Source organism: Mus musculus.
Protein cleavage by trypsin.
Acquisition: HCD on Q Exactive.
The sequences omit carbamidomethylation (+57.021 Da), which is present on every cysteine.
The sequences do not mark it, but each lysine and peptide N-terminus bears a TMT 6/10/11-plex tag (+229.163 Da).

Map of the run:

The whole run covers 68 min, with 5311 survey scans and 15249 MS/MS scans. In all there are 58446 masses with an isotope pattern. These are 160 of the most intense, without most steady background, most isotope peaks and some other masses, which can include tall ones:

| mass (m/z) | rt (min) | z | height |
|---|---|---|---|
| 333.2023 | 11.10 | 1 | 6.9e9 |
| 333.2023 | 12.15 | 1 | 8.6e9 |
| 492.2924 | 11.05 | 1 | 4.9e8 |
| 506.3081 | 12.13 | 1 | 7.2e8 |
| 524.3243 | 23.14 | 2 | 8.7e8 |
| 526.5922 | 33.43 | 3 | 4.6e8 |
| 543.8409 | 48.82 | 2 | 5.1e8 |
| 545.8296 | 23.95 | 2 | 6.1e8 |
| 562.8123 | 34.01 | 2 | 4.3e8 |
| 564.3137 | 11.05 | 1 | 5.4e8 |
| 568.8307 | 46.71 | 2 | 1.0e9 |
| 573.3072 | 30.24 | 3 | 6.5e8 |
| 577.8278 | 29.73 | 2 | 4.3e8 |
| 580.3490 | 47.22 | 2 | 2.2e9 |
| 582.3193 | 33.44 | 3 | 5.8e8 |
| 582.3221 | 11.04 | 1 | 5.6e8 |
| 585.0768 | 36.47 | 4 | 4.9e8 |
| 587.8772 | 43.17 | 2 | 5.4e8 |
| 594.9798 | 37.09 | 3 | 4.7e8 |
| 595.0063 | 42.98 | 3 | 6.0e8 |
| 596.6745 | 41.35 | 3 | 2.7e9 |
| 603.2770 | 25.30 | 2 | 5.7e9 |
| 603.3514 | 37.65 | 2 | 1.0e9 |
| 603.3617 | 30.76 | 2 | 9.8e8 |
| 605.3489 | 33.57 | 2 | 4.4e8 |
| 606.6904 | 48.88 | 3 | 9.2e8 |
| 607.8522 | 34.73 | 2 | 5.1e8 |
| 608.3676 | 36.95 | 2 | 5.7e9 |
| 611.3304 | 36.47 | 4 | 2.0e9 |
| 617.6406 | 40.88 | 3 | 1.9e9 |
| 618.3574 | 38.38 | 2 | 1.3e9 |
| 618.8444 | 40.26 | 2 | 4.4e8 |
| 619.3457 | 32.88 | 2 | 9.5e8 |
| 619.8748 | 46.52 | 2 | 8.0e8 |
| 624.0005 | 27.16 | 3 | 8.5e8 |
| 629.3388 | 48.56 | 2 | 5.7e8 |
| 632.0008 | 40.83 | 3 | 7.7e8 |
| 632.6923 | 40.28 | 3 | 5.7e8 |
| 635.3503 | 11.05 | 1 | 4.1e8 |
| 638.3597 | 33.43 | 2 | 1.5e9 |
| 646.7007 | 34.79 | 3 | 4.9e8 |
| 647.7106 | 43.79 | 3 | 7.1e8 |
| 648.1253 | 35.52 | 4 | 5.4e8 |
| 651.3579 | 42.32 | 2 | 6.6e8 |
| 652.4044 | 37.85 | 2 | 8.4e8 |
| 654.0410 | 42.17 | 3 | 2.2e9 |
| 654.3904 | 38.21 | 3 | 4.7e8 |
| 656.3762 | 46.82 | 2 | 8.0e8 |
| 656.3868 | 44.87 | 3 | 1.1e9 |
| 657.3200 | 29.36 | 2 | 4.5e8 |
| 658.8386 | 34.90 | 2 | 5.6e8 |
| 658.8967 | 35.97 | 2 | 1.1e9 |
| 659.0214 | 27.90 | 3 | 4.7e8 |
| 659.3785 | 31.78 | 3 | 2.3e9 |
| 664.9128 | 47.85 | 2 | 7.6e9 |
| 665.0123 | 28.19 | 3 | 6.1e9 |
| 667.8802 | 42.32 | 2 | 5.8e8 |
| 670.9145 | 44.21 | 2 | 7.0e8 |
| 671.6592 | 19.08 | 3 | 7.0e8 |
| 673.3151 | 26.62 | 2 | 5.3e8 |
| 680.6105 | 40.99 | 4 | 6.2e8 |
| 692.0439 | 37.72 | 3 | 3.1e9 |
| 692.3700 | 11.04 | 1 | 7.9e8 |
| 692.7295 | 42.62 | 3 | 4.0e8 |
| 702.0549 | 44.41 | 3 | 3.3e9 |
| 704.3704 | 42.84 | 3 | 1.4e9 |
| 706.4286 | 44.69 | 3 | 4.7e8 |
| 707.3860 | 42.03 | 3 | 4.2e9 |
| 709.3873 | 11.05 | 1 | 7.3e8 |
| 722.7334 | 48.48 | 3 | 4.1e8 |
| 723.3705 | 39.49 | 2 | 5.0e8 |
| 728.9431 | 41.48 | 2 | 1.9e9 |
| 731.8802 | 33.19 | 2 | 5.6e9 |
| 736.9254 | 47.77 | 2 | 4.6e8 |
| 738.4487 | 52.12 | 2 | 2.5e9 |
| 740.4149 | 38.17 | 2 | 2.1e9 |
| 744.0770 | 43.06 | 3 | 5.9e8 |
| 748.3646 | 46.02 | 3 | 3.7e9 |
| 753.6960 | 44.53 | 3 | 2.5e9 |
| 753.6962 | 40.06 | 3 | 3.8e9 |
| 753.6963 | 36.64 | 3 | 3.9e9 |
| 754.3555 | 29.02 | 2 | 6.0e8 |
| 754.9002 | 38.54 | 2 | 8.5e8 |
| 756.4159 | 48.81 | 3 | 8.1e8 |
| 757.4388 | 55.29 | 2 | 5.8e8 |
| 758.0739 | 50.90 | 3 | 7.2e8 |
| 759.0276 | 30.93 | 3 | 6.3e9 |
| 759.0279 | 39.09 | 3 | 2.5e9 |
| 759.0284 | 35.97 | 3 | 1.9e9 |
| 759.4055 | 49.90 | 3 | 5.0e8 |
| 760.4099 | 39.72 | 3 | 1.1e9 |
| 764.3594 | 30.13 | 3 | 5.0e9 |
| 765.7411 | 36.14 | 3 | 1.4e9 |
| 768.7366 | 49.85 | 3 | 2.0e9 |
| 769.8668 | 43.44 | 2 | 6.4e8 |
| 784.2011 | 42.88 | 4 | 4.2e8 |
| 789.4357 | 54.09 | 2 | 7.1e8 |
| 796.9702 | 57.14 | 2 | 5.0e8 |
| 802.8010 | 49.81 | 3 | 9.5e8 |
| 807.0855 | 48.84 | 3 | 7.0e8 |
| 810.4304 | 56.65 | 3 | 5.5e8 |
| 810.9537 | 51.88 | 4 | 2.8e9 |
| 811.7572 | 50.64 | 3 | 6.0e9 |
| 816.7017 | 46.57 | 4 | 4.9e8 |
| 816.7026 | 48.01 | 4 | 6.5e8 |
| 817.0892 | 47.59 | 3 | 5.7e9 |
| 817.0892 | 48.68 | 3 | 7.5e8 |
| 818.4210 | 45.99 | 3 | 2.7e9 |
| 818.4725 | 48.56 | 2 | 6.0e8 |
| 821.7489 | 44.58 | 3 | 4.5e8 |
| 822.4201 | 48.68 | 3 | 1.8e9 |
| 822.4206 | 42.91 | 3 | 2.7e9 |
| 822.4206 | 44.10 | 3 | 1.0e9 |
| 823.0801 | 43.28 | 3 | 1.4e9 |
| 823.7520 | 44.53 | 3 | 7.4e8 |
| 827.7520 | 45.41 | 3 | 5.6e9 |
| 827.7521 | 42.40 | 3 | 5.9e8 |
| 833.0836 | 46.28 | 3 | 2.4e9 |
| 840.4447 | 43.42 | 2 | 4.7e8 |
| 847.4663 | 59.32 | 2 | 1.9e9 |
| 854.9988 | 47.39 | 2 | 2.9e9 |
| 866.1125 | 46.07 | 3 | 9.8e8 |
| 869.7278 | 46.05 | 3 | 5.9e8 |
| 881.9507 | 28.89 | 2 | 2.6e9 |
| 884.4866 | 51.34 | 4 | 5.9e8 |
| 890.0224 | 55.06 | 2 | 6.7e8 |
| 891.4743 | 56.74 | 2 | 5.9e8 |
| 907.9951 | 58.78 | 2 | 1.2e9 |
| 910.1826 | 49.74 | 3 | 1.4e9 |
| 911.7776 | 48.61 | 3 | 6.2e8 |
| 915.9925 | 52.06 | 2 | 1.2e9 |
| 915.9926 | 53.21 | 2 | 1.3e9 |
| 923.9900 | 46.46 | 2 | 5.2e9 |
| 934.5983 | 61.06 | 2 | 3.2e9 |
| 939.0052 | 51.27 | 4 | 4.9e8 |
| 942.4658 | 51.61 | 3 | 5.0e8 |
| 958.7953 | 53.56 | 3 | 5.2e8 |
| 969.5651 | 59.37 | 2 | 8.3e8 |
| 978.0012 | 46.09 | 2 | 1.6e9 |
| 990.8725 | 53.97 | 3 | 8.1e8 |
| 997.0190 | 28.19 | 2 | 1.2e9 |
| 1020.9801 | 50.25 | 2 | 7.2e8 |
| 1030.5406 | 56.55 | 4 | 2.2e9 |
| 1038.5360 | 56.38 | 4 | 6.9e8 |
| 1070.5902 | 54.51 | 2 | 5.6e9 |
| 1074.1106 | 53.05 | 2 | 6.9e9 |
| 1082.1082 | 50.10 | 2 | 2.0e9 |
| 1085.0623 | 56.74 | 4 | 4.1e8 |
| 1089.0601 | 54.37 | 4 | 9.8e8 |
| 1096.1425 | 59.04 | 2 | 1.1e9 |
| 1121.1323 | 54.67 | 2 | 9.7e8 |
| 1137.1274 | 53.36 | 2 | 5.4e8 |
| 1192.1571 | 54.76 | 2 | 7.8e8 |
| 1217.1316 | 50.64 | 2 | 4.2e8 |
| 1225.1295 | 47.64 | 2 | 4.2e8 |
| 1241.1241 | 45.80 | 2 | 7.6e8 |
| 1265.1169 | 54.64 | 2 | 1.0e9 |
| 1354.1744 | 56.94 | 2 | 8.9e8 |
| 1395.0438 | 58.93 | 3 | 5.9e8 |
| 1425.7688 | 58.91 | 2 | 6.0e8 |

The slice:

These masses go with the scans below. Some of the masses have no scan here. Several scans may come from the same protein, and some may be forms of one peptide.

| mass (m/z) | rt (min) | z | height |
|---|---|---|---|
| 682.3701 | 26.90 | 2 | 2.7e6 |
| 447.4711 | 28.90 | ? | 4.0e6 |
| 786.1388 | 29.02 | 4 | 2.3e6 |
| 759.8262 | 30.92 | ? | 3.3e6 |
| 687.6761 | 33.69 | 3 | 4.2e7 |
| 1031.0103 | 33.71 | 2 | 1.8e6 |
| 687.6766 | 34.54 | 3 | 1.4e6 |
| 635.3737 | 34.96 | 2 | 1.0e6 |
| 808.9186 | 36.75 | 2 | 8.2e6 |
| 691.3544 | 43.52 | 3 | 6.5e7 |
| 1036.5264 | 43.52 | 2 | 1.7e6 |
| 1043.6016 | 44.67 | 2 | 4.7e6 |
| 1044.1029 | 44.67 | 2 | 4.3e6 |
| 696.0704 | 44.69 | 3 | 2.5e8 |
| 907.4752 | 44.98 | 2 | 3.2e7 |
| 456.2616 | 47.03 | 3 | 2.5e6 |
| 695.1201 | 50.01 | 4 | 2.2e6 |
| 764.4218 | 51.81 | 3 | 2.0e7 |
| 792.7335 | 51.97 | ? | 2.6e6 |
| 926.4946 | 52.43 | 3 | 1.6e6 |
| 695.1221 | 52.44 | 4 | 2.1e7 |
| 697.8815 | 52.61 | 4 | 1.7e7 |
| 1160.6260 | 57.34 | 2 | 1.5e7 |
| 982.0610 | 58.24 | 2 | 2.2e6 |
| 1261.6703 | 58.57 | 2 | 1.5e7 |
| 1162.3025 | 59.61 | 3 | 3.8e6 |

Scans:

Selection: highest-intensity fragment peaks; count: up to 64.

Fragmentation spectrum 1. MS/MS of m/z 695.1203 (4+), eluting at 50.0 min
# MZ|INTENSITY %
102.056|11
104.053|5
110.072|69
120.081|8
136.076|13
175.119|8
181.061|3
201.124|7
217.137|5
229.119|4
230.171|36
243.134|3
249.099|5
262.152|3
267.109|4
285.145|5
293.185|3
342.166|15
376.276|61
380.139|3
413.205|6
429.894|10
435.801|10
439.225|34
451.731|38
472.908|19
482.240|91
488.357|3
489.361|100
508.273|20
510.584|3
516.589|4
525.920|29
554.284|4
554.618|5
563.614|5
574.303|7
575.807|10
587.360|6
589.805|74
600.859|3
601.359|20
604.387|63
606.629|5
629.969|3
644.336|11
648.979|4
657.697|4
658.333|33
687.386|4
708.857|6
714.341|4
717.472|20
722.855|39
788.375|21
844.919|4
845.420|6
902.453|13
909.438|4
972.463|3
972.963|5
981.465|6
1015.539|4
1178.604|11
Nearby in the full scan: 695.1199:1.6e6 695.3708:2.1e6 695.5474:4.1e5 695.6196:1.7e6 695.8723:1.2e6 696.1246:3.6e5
Marked peaks:
102.056 E immonium
104.053 M immonium
110.072 H immonium
136.076 Y immonium
201.124 int(DL-CO)
229.119 int(DL)
230.171 intact tag
243.134 int(IE)
249.099 int(HE-H2O)
267.109 int(HE)
376.276 y1+
439.225 b9+++
451.731 b6++
482.240 b10+++
489.361 y2+
508.273 b7++
525.920 b11+++
563.614 b12+++
587.360 y3-NH3+
589.805 b8++
604.387 y3+
606.629 b13+++
658.333 b9++
714.341 b10-NH3++
717.472 y4+
722.855 b10++
788.375 b11++
844.919 b12++
845.420 b12++ 13C
902.453 b6+
909.438 b13++
972.463 b15-H2O++
972.963 b15-H2O++ 13C
981.465 b15++
1015.539 b7+
1178.604 b8+
Ranking: {"TREGNDLYHEMIESGVIN[Deamidated]LK": "very strong"}

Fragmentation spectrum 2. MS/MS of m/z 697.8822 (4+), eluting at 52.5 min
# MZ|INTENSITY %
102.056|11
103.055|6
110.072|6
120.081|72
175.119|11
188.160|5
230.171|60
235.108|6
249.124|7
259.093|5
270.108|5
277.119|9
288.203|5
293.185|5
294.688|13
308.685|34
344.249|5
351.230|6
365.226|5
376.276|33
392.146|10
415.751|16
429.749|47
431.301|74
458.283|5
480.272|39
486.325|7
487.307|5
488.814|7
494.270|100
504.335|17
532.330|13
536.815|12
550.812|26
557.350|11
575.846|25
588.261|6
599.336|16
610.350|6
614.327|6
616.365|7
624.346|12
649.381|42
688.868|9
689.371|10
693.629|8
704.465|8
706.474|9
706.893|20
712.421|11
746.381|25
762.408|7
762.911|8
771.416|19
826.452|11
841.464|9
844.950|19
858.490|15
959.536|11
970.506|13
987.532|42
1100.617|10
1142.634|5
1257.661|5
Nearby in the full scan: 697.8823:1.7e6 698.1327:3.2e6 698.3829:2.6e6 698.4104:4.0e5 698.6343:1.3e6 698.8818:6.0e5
Marked peaks:
102.056 E immonium
120.081 F immonium
230.171 intact tag
235.108 int(FS)
249.124 int(FE-CO)
259.093 int(EE)
277.119 int(FE)
308.685 b3++
365.226 b4++
376.276 y1+
392.146 int(FED)
429.749 b5++
431.301 y3++
486.325 y2-H2O+
487.307 y2-NH3+
488.814 y4++
494.270 b6++
504.335 y2+
532.330 y5++
550.812 b7++
575.846 y6++
599.336 b3-NH3+
616.365 b3+
624.346 b8++
649.381 y7++
688.868 b9++
689.371 b9++ 13C
693.629 prec-NH3++++
706.893 y8++
712.421 b4-NH3+
746.381 b10++
771.416 y9++
841.464 b5-NH3+
844.950 y10++
858.490 b5+
959.536 a6+
970.506 b6-NH3+
987.532 b6+
1100.617 b7+
Ranking: {"RTEIEEIFEDFSSDKQK": "very strong"}

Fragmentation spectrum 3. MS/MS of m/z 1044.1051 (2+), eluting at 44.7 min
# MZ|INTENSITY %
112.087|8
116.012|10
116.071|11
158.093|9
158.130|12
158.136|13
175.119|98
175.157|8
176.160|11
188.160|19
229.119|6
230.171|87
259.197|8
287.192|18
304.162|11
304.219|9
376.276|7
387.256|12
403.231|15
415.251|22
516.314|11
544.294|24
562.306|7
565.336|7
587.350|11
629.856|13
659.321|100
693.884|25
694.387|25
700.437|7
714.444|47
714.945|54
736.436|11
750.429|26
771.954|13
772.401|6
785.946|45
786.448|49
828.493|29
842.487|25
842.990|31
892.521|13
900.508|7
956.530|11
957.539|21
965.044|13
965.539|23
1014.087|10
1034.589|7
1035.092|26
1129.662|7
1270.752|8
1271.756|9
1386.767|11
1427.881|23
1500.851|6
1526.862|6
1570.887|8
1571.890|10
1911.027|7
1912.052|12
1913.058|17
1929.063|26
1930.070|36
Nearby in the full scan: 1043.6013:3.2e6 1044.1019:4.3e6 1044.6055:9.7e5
Marked peaks:
112.087 R-NH3 immonium
158.093 y1-NH3+
175.119 y1+
229.119 int(DL)
230.171 intact tag
259.197 a1+
287.192 b1+
304.162 y2+
387.256 a2+
403.231 y3+
415.251 b2+
516.314 y4+
544.294 b3+
587.350 y5+
629.856 b7++
659.321 b4+
693.884 b8++
694.387 b8++ 13C
700.437 y6+
714.444 y10++
714.945 y10++ 13C
750.429 b9++
771.954 y11++
772.401 b5+
785.946 b10++
786.448 b10++ 13C
828.493 y7+
842.487 b11++
842.990 b11++ 13C
900.508 y13++
957.539 y8+
1034.589 prec-H2O++
1035.092 prec-NH3++
1129.662 b6+
1386.767 b8+
1427.881 y10+
1570.887 b10+
1571.890 b10+ 13C
Ranking: {"GQEDLKEQLAIVER via the M+1 peak": "very strong"}

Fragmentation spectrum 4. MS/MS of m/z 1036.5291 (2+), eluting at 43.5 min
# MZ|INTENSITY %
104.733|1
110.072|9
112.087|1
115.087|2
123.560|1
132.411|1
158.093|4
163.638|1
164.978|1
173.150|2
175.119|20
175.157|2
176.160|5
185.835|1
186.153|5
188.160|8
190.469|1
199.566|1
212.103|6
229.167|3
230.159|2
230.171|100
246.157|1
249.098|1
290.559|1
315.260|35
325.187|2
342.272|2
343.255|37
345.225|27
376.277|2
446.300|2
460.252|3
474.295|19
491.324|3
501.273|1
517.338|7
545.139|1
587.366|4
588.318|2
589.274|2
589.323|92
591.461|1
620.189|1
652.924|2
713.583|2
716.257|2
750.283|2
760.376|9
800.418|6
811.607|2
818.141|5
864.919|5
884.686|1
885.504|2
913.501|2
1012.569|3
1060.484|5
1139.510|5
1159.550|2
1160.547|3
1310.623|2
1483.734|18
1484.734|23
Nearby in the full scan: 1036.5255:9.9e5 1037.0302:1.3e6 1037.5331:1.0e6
Marked peaks:
110.072 H immonium
112.087 R-NH3 immonium
158.093 y1-NH3+
175.119 y1+
212.103 int(PN)
230.171 intact tag
246.157 y2+
315.260 a1+
325.187 int(PNI)
343.255 b1+
345.225 y3+
446.300 a2+
460.252 y4+
474.295 b2+
589.323 b3+
760.376 y6+
800.418 b5+
885.504 a6+
913.501 b6+
1012.569 b7+
1060.484 y9+
1159.550 y10+
1483.734 y13+
1484.734 y13+ 13C
Ranking: {"IMDPNIVGNEHYDVAR": "very strong"}

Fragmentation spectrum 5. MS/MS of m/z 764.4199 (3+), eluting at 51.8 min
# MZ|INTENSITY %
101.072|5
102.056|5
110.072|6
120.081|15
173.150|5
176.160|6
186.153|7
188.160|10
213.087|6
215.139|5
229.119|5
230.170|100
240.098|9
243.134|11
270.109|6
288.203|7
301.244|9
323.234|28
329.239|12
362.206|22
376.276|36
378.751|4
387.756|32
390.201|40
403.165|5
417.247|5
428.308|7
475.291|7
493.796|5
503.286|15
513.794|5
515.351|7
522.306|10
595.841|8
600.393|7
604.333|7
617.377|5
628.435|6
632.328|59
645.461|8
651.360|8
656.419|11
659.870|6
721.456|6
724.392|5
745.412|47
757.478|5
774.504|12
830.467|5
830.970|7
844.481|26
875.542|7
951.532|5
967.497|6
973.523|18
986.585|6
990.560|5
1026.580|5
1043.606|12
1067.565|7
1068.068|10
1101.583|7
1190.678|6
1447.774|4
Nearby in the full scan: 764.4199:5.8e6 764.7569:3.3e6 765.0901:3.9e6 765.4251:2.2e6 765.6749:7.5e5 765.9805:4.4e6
Marked peaks:
101.072 Q immonium
102.056 E immonium
120.081 F immonium
213.087 int(PD)
215.139 int(LE-CO)
229.119 int(VE)
230.170 intact tag
243.134 int(LE)
270.109 int(GPD)
323.234 y3++
362.206 a1+
376.276 y1+
378.751 y4-H2O++
387.756 y4++
390.201 b1+
475.291 a2+
493.796 y6++
503.286 b2+
513.794 y7-NH3++
515.351 y2-NH3+
522.306 y7++
595.841 y8++
604.333 a3+
628.435 y3-NH3+
632.328 b3+
645.461 y3+
651.360 y9-NH3++
659.870 y9++
724.392 y10++
745.412 b4+
757.478 y4-NH3+
774.504 y4+
830.467 y12++
830.970 y12++ 13C
844.481 b5+
951.532 y14++
973.523 b6+
986.585 y6+
1026.580 y7-NH3+
1043.606 y7+
1101.583 b7+
1190.678 y8+
1447.774 y10+
Ranking: {"CLELVEQFGPDELRK": "very strong"}

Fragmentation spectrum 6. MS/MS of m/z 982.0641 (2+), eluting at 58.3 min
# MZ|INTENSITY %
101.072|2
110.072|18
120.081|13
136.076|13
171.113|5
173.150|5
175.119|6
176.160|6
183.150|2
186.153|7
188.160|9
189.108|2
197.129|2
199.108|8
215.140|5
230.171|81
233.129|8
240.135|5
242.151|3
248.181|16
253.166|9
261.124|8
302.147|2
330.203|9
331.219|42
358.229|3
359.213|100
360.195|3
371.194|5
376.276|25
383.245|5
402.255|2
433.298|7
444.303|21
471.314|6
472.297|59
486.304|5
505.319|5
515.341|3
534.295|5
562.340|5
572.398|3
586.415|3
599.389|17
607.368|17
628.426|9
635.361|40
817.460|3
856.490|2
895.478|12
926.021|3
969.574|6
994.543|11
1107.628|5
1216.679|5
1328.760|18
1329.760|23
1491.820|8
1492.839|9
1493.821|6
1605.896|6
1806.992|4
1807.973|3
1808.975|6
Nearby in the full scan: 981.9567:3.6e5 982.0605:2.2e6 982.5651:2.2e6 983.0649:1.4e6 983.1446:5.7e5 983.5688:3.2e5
Marked peaks:
101.072 Q immonium
136.076 Y immonium
171.113 int(PT-CO)
199.108 int(PT)
215.140 y2-H2O+
230.171 intact tag
233.129 int(YP-CO)
242.151 int(IQ)
261.124 int(YP)
330.203 y3+
331.219 a1+
359.213 b1+
360.195 int(PYV)
371.194 int(IQE)
444.303 a2+
472.297 b2+
486.304 y4+
599.389 y5+
607.368 a3+
635.361 b3+
817.460 b11++
856.490 y7+
895.478 b5+
969.574 y8+
994.543 b6+
1107.628 b7+
1328.760 y11+
1329.760 y11+ 13C
1491.820 y12+
Ranking: {"EIYPYVIQELRPTL": "very strong"}

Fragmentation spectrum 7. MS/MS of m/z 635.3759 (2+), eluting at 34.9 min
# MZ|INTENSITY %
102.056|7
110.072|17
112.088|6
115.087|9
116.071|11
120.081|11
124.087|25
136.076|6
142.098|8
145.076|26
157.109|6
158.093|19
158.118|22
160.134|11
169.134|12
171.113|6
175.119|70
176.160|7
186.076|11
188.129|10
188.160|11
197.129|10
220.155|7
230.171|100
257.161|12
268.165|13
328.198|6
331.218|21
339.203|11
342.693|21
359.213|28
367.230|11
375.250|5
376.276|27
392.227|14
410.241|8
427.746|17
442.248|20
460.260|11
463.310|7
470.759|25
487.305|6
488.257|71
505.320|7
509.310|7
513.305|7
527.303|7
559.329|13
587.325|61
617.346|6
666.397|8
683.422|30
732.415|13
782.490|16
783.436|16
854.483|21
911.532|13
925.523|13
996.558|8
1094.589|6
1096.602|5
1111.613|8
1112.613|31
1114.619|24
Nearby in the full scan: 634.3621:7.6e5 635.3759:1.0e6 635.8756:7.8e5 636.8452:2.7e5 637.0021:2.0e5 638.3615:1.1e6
Marked peaks:
102.056 E immonium
112.088 R-NH3 immonium
157.109 y1-H2O+
158.093 y1-NH3+
169.134 int(VP-CO)
171.113 int(VA)
175.119 y1+
197.129 int(VP)
230.171 intact tag
257.161 y2-NH3+
268.165 int(PVA)
328.198 y3-NH3+
331.218 a1+
339.203 int(PVAA)
359.213 b1+
410.241 int(PVAAA)
460.260 a2+
487.305 y5+
488.257 b2+
509.310 int(PVAAAV)
559.329 a3+
587.325 b3+
666.397 y7-NH3+
683.422 y7+
782.490 y8+
854.483 b6+
911.532 y9+
925.523 b7+
996.558 b8+
Ranking: {"EEVPVAAAVR": "very strong"}

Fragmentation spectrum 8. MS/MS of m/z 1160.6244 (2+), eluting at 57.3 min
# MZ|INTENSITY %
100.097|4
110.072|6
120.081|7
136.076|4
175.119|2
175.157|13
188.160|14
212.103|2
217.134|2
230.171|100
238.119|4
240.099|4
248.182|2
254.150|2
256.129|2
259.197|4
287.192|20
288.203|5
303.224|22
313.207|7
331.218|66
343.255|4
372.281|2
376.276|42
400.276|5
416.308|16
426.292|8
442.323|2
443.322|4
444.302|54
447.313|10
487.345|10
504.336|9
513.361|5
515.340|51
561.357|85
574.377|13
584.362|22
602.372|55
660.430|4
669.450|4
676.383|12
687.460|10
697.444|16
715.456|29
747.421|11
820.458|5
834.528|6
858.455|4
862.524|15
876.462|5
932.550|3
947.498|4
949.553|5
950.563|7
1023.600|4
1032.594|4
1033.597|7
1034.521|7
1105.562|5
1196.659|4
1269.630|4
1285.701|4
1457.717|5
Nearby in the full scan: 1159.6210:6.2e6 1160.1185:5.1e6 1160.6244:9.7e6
Marked peaks:
120.081 F immonium
136.076 Y immonium
230.171 intact tag
303.224 a1+
331.218 b1+
376.276 y1+
416.308 a2+
426.292 b2-H2O+
444.302 b2+
447.313 y2+
487.345 a3+
504.336 y3+
515.340 b3+
561.357 y4+
574.377 a4+
584.362 b4-H2O+
602.372 b4+
676.383 y5+
687.460 a5+
697.444 b5-H2O+
715.456 b5+
747.421 y6+
834.528 a6+
858.455 y7-H2O+
862.524 b6+
876.462 y7+
947.498 y8+
949.553 b7+
950.563 b7+ 13C
1032.594 b8-H2O+
1033.597 b8-H2O+ 13C
1105.562 y10+
Ranking: {"TLASLFSTYASAEADGGAK via the M+2 peak": "very strong"}

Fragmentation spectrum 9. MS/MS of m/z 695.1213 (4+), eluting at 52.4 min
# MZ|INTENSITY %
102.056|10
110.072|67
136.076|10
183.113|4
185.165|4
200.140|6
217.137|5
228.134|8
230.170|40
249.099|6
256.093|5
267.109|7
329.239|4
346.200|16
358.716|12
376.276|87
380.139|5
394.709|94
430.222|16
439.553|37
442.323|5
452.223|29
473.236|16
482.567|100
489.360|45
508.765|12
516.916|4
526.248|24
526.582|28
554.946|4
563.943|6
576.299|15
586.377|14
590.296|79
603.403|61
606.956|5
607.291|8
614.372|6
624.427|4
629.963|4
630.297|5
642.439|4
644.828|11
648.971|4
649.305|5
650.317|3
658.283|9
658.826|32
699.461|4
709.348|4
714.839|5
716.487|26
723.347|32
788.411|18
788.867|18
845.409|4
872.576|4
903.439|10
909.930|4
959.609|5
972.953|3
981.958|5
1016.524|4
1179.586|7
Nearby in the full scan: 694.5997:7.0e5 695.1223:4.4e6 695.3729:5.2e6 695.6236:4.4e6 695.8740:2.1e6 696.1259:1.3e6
Marked peaks:
102.056 E immonium
110.072 H immonium
136.076 Y immonium
200.140 int(IN-CO)
228.134 int(IN)
230.170 intact tag
249.099 int(HE-H2O)
267.109 int(HE)
376.276 y1+
394.709 b5++
439.553 b9+++
452.223 b6++
482.567 b10+++
489.360 y2+
508.765 b7++
526.248 b11+++
526.582 b11+++ 13C
563.943 b12+++
586.377 y3-NH3+
590.296 b8++
603.403 y3+
606.956 b13+++
607.291 b13+++ 13C
650.317 b9-NH3++
658.826 b9++
699.461 y4-NH3+
714.839 b10-NH3++
716.487 y4+
723.347 b10++
788.411 b5+
788.867 b11++
845.409 b12++
872.576 y6+
903.439 b6+
909.930 b13++
959.609 y7+
972.953 b15-H2O++
981.958 b15++
1016.524 b7+
1179.586 b8+
Ranking: {"TREGN[Deamidated]DLYHEMIESGVINLK": "very strong"}

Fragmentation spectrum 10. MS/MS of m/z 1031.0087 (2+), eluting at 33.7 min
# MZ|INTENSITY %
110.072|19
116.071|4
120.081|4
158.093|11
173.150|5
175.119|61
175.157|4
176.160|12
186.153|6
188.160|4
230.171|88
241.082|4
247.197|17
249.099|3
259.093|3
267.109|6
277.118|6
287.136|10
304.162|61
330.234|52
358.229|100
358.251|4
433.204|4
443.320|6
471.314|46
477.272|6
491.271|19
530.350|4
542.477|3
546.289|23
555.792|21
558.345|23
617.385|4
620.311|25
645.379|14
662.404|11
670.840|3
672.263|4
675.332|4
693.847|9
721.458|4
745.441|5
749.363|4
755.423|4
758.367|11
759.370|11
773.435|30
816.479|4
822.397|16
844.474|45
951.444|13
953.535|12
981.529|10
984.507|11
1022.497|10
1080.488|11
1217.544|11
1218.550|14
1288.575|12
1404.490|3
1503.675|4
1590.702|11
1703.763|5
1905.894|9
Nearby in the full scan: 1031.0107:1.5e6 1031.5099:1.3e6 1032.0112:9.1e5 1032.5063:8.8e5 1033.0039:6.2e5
Marked peaks:
110.072 H immonium
120.081 F immonium
158.093 y1-NH3+
175.119 y1+
230.171 intact tag
241.082 int(EE-H2O)
249.099 int(HE-H2O)
259.093 int(EE)
267.109 int(HE)
277.118 int(EF)
287.136 y2-NH3+
304.162 y2+
330.234 a1+
358.229 b1+
433.204 y3+
443.320 a2+
471.314 b2+
491.271 b7++
530.350 a3+
546.289 y4+
555.792 b8++
558.345 b3+
617.385 a4+
620.311 b9++
645.379 b4+
675.332 y5+
693.847 b10++
745.441 a5+
749.363 b11-H2O++
755.423 b5-H2O+
758.367 b11++
773.435 b5+
816.479 a6+
822.397 y6+
844.474 b6+
951.444 y7+
953.535 a7+
981.529 b7+
1022.497 prec-NH3++
1080.488 y8+
1217.544 y9+
1218.550 y9+ 13C
1288.575 y10+
1503.675 y12+
1590.702 y13+
Ranking: {"QLSSQAHEEFEIEER": "very strong"}

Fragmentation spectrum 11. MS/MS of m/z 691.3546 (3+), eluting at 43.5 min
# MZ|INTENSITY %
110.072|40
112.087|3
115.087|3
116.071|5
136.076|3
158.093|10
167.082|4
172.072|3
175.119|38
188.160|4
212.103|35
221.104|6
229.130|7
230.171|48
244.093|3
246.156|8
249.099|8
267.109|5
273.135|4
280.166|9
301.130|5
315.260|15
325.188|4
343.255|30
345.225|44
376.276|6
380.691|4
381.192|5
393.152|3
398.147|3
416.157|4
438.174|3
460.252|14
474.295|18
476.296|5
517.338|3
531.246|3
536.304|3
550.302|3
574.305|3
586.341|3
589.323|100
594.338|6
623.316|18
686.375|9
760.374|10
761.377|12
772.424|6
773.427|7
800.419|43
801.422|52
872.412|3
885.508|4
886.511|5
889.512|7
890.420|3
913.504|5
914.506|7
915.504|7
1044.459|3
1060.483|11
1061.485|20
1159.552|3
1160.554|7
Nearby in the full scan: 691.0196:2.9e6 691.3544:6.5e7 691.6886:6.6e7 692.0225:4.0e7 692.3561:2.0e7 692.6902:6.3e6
The same neutral mass as scan 4, at another charge and at about the same time. The peaks in common include that scan's b6+, y1+, y2+, y3+, y4+, y6+, y9+ and y10+.
Marked peaks:
110.072 H immonium
112.087 R-NH3 immonium
136.076 Y immonium
158.093 y1-NH3+
172.072 int(GN)
175.119 y1+
212.103 int(PN)
229.130 y2-NH3+
230.171 intact tag
244.093 int(NE)
246.156 y2+
249.099 int(EH-H2O)
267.109 int(EH)
273.135 int(HY-CO)
301.130 int(HY)
315.260 a1+
325.188 int(PNI)
343.255 b1+
345.225 y3+
380.691 y6++
416.157 int(HYD)
438.174 int(GNEH)
460.252 y4+
474.295 b2+
589.323 b3+
623.316 y5+
686.375 b4+
760.374 y6+
772.424 a5+
800.419 b5+
885.508 a6+
913.504 b6+
1060.483 y9+
1159.552 y10+
Ranking: {"IMDPNIVGNEHYDVAR": "very strong"}

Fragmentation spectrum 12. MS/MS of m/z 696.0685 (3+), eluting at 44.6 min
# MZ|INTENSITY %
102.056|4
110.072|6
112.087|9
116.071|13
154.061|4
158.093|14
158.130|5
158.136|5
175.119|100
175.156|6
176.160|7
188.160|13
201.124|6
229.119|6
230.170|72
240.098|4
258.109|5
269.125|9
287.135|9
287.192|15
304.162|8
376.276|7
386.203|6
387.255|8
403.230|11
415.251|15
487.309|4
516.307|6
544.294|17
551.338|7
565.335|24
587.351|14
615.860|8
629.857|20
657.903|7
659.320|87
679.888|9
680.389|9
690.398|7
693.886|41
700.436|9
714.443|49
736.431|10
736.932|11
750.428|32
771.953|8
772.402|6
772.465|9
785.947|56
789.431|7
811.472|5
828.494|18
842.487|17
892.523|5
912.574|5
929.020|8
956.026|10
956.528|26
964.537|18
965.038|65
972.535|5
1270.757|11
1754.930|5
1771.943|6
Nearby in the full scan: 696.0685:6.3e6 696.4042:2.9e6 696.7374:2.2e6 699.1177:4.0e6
Marked peaks:
102.056 E immonium
112.087 R-NH3 immonium
158.093 y1-NH3+
175.119 y1+
201.124 int(DL-CO)
229.119 int(DL)
230.170 intact tag
240.098 int(QE-H2O)
258.109 int(QE)
287.135 y2-NH3+
287.192 b1+
304.162 y2+
386.203 y3-NH3+
387.255 a2+
403.230 y3+
415.251 b2+
487.309 int(KE)
544.294 b3+
565.335 b6++
587.351 y5+
629.857 b7++
657.903 y9++
659.320 b4+
690.398 prec-NH3+++
693.886 b8++
700.436 y6+
714.443 y10++
750.428 b9++
771.953 y11++
772.402 b5+
785.947 b10++
811.472 y7-NH3+
828.494 y7+
842.487 b11++
Ranking: {"GQEDLKEQLAIVER": "very strong"}

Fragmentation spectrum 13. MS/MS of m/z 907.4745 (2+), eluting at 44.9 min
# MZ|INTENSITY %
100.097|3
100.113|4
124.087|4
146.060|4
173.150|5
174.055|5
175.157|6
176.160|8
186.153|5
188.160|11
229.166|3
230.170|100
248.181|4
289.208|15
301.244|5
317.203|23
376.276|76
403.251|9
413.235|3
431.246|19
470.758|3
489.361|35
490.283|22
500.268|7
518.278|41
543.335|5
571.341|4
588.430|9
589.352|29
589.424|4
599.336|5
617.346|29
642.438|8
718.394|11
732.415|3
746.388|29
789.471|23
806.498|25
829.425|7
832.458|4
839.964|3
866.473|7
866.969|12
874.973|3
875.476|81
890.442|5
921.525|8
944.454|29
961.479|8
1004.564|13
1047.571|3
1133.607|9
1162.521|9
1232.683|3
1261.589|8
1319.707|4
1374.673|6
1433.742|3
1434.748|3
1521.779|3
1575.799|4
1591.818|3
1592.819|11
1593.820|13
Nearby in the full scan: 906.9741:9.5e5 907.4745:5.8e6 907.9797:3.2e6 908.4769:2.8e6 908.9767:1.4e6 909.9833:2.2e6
Marked peaks:
230.170 intact tag
289.208 a1+
317.203 b1+
376.276 y1+
403.251 a2+
413.235 b2-H2O+
431.246 b2+
489.361 y2+
490.283 a3+
500.268 b3-H2O+
518.278 b3+
588.430 y3+
589.352 a4+
599.336 b4-H2O+
617.346 b4+
718.394 a5+
746.388 b5+
789.471 y4-NH3+
806.498 y4+
829.425 b6-CH4SO+
875.476 prec-CH4SO++
921.525 y5+
944.454 b7-CH4SO+
1004.564 y6-CH4SO+
1133.607 y7-CH4SO+
1162.521 b8-CH4SO+
1261.589 b9-CH4SO+
1319.707 y9-CH4SO+
1374.673 b10-CH4SO+
1433.742 y10-CH4SO+
1434.748 y10-CH4SO+ 13C
Ranking: {"SNSVEM[Oxidation]DW[Dioxidation]VLK": "strong"}

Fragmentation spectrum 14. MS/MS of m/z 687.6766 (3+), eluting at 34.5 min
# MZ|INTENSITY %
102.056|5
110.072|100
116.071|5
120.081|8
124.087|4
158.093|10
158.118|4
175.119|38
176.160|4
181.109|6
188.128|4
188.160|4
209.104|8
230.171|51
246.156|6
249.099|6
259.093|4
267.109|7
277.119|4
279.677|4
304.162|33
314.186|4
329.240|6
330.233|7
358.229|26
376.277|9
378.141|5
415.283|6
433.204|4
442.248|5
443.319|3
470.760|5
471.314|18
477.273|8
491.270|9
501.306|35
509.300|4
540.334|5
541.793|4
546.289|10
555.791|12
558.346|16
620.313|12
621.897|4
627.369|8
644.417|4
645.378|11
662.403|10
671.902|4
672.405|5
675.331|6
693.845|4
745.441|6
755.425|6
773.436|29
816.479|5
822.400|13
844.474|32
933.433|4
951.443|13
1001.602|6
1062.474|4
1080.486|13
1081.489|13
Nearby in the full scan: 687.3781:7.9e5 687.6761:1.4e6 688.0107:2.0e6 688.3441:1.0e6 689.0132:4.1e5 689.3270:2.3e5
Same neutral mass as scan 10, in a different charge state. Recurring here: that scan's y1+, y2+, y3+, y4+, y5+, y6+, y7+ and y8+.
Marked peaks:
102.056 E immonium
110.072 H immonium
120.081 F immonium
158.093 y1-NH3+
175.119 y1+
181.109 int(AH-CO)
209.104 int(AH)
230.171 intact tag
249.099 int(HE-H2O)
259.093 int(EE)
267.109 int(HE)
277.119 int(EF)
304.162 y2+
330.233 a1+
358.229 b1+
433.204 y3+
443.319 a2+
471.314 b2+
491.270 b7++
540.334 b3-H2O+
546.289 y4+
555.791 b8++
558.346 b3+
620.313 b9++
627.369 b4-H2O+
645.378 b4+
675.331 y5+
693.845 b10++
745.441 a5+
755.425 b5-H2O+
773.436 b5+
816.479 a6+
822.400 y6+
844.474 b6+
933.433 y7-H2O+
951.443 y7+
1062.474 y8-H2O+
1080.486 y8+
1081.489 y8+ 13C
Ranking: {"QLSSQAHEEFEIEER": "very strong"}

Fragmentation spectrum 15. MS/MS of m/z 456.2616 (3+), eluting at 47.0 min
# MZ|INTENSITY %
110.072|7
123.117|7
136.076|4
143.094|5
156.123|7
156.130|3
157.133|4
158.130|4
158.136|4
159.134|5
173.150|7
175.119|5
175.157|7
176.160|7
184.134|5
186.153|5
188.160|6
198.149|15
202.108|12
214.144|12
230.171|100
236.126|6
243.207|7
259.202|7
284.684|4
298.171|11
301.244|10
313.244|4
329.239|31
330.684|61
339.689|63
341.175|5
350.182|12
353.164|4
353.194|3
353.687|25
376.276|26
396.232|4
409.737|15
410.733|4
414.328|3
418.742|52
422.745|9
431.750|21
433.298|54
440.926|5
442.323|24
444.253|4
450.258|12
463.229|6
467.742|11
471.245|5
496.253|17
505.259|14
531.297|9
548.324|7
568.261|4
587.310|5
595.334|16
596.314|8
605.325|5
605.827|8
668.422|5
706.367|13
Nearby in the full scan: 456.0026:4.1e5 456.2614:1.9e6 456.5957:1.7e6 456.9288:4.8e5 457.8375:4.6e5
Marked peaks: no ion series assigned
Ranking: not identified

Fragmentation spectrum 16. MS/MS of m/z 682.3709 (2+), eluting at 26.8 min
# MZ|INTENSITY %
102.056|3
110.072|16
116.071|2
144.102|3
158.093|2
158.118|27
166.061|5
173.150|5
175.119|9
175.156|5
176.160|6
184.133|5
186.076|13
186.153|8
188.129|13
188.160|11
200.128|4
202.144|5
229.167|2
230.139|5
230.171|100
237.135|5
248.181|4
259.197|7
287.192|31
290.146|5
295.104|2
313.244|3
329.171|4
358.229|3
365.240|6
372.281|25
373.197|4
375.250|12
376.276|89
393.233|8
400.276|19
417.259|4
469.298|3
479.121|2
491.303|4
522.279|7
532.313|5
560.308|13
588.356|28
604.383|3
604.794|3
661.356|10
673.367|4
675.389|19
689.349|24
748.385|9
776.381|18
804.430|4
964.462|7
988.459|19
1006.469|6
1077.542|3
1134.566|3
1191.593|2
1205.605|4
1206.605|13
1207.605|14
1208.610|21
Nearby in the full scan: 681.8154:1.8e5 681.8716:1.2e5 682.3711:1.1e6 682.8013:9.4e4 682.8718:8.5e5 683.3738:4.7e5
Marked peaks:
102.056 E immonium
230.171 intact tag
259.197 a1+
287.192 b1+
372.281 a2+
376.276 y1+
400.276 b2+
491.303 y2+
532.313 a3+
560.308 b3+
588.356 y3+
661.356 a4+
673.367 prec-H2O++
675.389 y4+
689.349 b4+
748.385 a5+
776.381 b5+
804.430 y5+
964.462 y6+
988.459 b7+
1077.542 y7+
Ranking: {"GICESPDK": "very strong"}

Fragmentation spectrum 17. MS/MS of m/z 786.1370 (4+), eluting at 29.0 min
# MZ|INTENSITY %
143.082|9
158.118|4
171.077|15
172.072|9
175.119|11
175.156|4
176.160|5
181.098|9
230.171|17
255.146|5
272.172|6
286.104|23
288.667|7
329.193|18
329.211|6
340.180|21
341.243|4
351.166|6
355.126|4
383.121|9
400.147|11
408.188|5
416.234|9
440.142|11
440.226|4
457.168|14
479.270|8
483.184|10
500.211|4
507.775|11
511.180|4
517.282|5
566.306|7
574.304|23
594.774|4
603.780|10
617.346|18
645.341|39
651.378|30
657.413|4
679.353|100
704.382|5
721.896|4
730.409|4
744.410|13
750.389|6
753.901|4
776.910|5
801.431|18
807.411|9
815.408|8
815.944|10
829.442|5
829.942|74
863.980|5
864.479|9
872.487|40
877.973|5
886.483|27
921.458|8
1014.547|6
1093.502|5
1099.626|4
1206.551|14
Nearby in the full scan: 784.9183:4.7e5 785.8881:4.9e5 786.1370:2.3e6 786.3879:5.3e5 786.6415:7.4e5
Marked peaks: no ion series assigned
Ranking: no peptide assigned

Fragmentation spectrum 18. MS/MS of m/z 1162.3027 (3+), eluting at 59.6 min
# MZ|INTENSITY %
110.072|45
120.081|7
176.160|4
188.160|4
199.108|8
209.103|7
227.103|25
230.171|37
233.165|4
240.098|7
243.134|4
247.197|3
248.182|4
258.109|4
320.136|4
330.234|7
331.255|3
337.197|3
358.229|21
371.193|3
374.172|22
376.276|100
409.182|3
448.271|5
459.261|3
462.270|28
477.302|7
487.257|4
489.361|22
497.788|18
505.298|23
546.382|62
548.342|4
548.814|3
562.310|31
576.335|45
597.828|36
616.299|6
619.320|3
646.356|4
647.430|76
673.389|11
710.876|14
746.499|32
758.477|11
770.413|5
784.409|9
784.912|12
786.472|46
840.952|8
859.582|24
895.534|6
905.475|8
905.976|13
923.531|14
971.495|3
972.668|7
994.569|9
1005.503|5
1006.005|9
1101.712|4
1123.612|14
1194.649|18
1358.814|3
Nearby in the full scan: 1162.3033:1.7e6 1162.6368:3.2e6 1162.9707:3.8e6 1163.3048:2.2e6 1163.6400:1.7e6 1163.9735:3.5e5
Marked peaks:
110.072 H immonium
120.081 F immonium
199.108 int(PE-CO)
209.103 int(HA)
227.103 int(PE)
230.171 intact tag
240.098 int(EQ-H2O)
243.134 int(IE)
258.109 int(EQ)
330.234 a1+
358.229 b1+
371.193 int(QEI)
374.172 int(PEF)
376.276 y1+
409.182 int(HAEA)
462.270 b6++
477.302 a2+
487.257 int(PEFI)
489.361 y2+
497.788 b7++
505.298 b2+
546.382 y3+
548.342 a3+
562.310 b8++
576.335 b3+
597.828 b9++
616.299 int(PEFIE)
619.320 int(PIHAEA)
646.356 b10++
647.430 y4+
673.389 b4+
710.876 b11++
746.499 y5+
758.477 a5+
784.409 b12++
784.912 b12++ 13C
786.472 b5+
840.952 b13++
859.582 y6+
895.534 a6+
905.475 b14++
905.976 b14++ 13C
923.531 b6+
972.668 y7+
994.569 b7+
1005.503 b16-H2O++
1006.005 b16-NH3++
1101.712 y8+
1123.612 b8+
1194.649 b9+
1358.814 y10+
Ranking: {"QFAPIHAEAPEFIEMSVEQEILVTGIK": "very strong"}

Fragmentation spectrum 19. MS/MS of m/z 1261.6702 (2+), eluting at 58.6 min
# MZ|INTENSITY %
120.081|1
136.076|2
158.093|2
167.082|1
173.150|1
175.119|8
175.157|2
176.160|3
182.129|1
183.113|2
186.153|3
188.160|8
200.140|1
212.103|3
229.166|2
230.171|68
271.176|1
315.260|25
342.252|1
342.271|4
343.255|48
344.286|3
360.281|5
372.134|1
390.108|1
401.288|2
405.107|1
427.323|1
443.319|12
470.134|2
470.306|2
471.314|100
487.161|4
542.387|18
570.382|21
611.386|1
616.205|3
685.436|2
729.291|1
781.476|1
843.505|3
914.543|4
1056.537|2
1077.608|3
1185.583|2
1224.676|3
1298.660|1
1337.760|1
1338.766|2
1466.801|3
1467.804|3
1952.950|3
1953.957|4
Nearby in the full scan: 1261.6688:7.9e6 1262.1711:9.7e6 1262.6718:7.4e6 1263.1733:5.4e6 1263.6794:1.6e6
Marked peaks:
120.081 F immonium
136.076 Y immonium
158.093 y1-NH3+
175.119 y1+
212.103 int(PN)
230.171 intact tag
271.176 y2-NH3+
315.260 a1+
343.255 b1+
372.134 int(PNC)
390.108 int(NCD)
401.288 y3+
405.107 int(CDE)
443.319 a2+
471.314 b2+
487.161 int(PNCD)
542.387 a3+
570.382 b3+
611.386 y5-NH3+
616.205 int(PNCDE)
685.436 y6+
729.291 int(PNCDEI)
781.476 b5+
843.505 y8+
914.543 y9+
1056.537 b7+
1077.608 y10+
1185.583 b8+
1224.676 y11+
1298.660 b9+
1337.760 y12+
1338.766 y12+ 13C
1466.801 y13+
1467.804 y13+ 13C
1952.950 y17+
1953.957 y17+ 13C
Ranking: {"IQVPNCDEIFYAGTGNLLLR": "very strong"}

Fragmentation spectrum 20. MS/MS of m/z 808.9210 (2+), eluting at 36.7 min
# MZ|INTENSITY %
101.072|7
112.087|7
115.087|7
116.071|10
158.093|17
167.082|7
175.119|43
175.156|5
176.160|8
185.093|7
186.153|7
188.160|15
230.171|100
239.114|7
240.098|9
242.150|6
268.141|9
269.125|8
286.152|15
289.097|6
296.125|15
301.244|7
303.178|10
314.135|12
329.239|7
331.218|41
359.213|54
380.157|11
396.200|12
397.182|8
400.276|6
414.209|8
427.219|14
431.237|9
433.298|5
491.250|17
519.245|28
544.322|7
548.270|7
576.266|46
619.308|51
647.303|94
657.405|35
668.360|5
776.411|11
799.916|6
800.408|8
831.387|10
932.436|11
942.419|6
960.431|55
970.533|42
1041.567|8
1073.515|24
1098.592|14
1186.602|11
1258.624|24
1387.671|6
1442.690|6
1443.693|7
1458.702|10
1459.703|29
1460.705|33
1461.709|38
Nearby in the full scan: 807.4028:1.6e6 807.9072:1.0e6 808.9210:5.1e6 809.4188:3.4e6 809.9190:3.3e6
Marked peaks:
101.072 Q immonium
112.087 R-NH3 immonium
158.093 y1-NH3+
167.082 int(PS-H2O)
175.119 y1+
185.093 int(PS)
230.171 intact tag
242.150 int(LQ)
286.152 y2-NH3+
289.097 int(CGA)
296.125 int(PSE-H2O)
303.178 y2+
314.135 int(PSE)
331.218 a1+
359.213 b1+
414.209 y3-NH3+
427.219 int(PSEL)
431.237 y3+
491.250 a2+
519.245 b2+
544.322 y4+
548.270 a3+
576.266 b3+
619.308 a4+
647.303 b4+
657.405 y5+
668.360 int(PSELLQ)
799.916 prec-H2O++
800.408 prec-NH3++
831.387 b6+
932.436 a7+
942.419 b7-H2O+
960.431 b7+
970.533 y8+
1041.567 y9+
1073.515 b8+
1098.592 y10+
1186.602 b9+
1258.624 y11+
Ranking: {"ECGAPSELLQQR": "very strong"}

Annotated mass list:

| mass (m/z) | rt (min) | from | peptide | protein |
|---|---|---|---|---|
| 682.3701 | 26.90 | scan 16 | GICESPDK | Ttn |
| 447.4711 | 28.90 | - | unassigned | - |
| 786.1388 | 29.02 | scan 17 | unassigned | - |
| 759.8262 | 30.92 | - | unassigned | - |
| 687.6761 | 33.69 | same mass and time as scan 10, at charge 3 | QLSSQAHEEFEIEER | Ttn |
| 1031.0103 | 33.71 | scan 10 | QLSSQAHEEFEIEER | Ttn |
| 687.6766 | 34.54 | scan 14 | QLSSQAHEEFEIEER | Ttn |
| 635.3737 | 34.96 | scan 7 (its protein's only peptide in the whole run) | EEVPVAAAVR | Cdan1 (rests on one peptide) |
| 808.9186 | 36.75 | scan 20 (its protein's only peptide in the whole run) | ECGAPSELLQQR | Abcc1 (rests on one peptide) |
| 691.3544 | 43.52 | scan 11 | IMDPNIVGNEHYDVAR | Atp5f1b |
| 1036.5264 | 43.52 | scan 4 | IMDPNIVGNEHYDVAR | Atp5f1b |
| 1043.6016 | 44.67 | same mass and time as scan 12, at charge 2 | GQEDLKEQLAIVER | Myh8 (or a close relative) |
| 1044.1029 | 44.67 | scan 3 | GQEDLKEQLAIVER via the M+1 peak | Myh8 (or a close relative) |
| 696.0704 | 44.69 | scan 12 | GQEDLKEQLAIVER | Myh8 (or a close relative) |
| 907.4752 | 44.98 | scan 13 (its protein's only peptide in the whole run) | SNSVEM[Oxidation]DW[Dioxidation]VLK | Hnrnph2 (rests on one peptide) |
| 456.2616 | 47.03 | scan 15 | unassigned | - |
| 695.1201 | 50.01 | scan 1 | TREGNDLYHEMIESGVIN[Deamidated]LK | Atp5f1b |
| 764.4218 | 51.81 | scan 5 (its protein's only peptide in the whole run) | CLELVEQFGPDELRK | Tbrg4 (rests on one peptide) |
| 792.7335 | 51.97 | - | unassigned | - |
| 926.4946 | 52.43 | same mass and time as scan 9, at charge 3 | TREGN[Deamidated]DLYHEMIESGVINLK | Atp5f1b |
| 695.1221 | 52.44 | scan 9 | TREGN[Deamidated]DLYHEMIESGVINLK | Atp5f1b |
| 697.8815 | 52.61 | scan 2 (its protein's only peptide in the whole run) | RTEIEEIFEDFSSDKQK | Plcd4 (rests on one peptide) |
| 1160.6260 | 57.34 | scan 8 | TLASLFSTYASAEADGGAK via the M+2 peak | Myh8 |
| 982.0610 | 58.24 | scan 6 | EIYPYVIQELRPTL | Cox5a |
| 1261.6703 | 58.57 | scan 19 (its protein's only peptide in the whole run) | IQVPNCDEIFYAGTGNLLLR | Copa (rests on one peptide) |
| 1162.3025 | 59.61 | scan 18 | QFAPIHAEAPEFIEMSVEQEILVTGIK | Atp5f1b |

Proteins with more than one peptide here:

- Scans 1, 4, 9, 11 and 18: 3 peptides of ATP synthase F(1) complex catalytic subunit beta, mitochondrial (Atp5f1b, P56480). These scans cover residues 162-188, 240-259 and 407-422 of its 529 residues.
- Scans 3, 8 and 12: 2 peptides of Myosin-8 (Myh8, P13542). These scans cover residues 619-637 and 1666-1679 of its 1937 residues. 1 of the peptides could also come from a close relative.
- Scans 10, 14 and 16: 2 peptides of Isoform 3 of Titin (Ttn, A2ASS6-3). These scans cover residues 3823-3830 and 4484-4498 of its 5508 residues.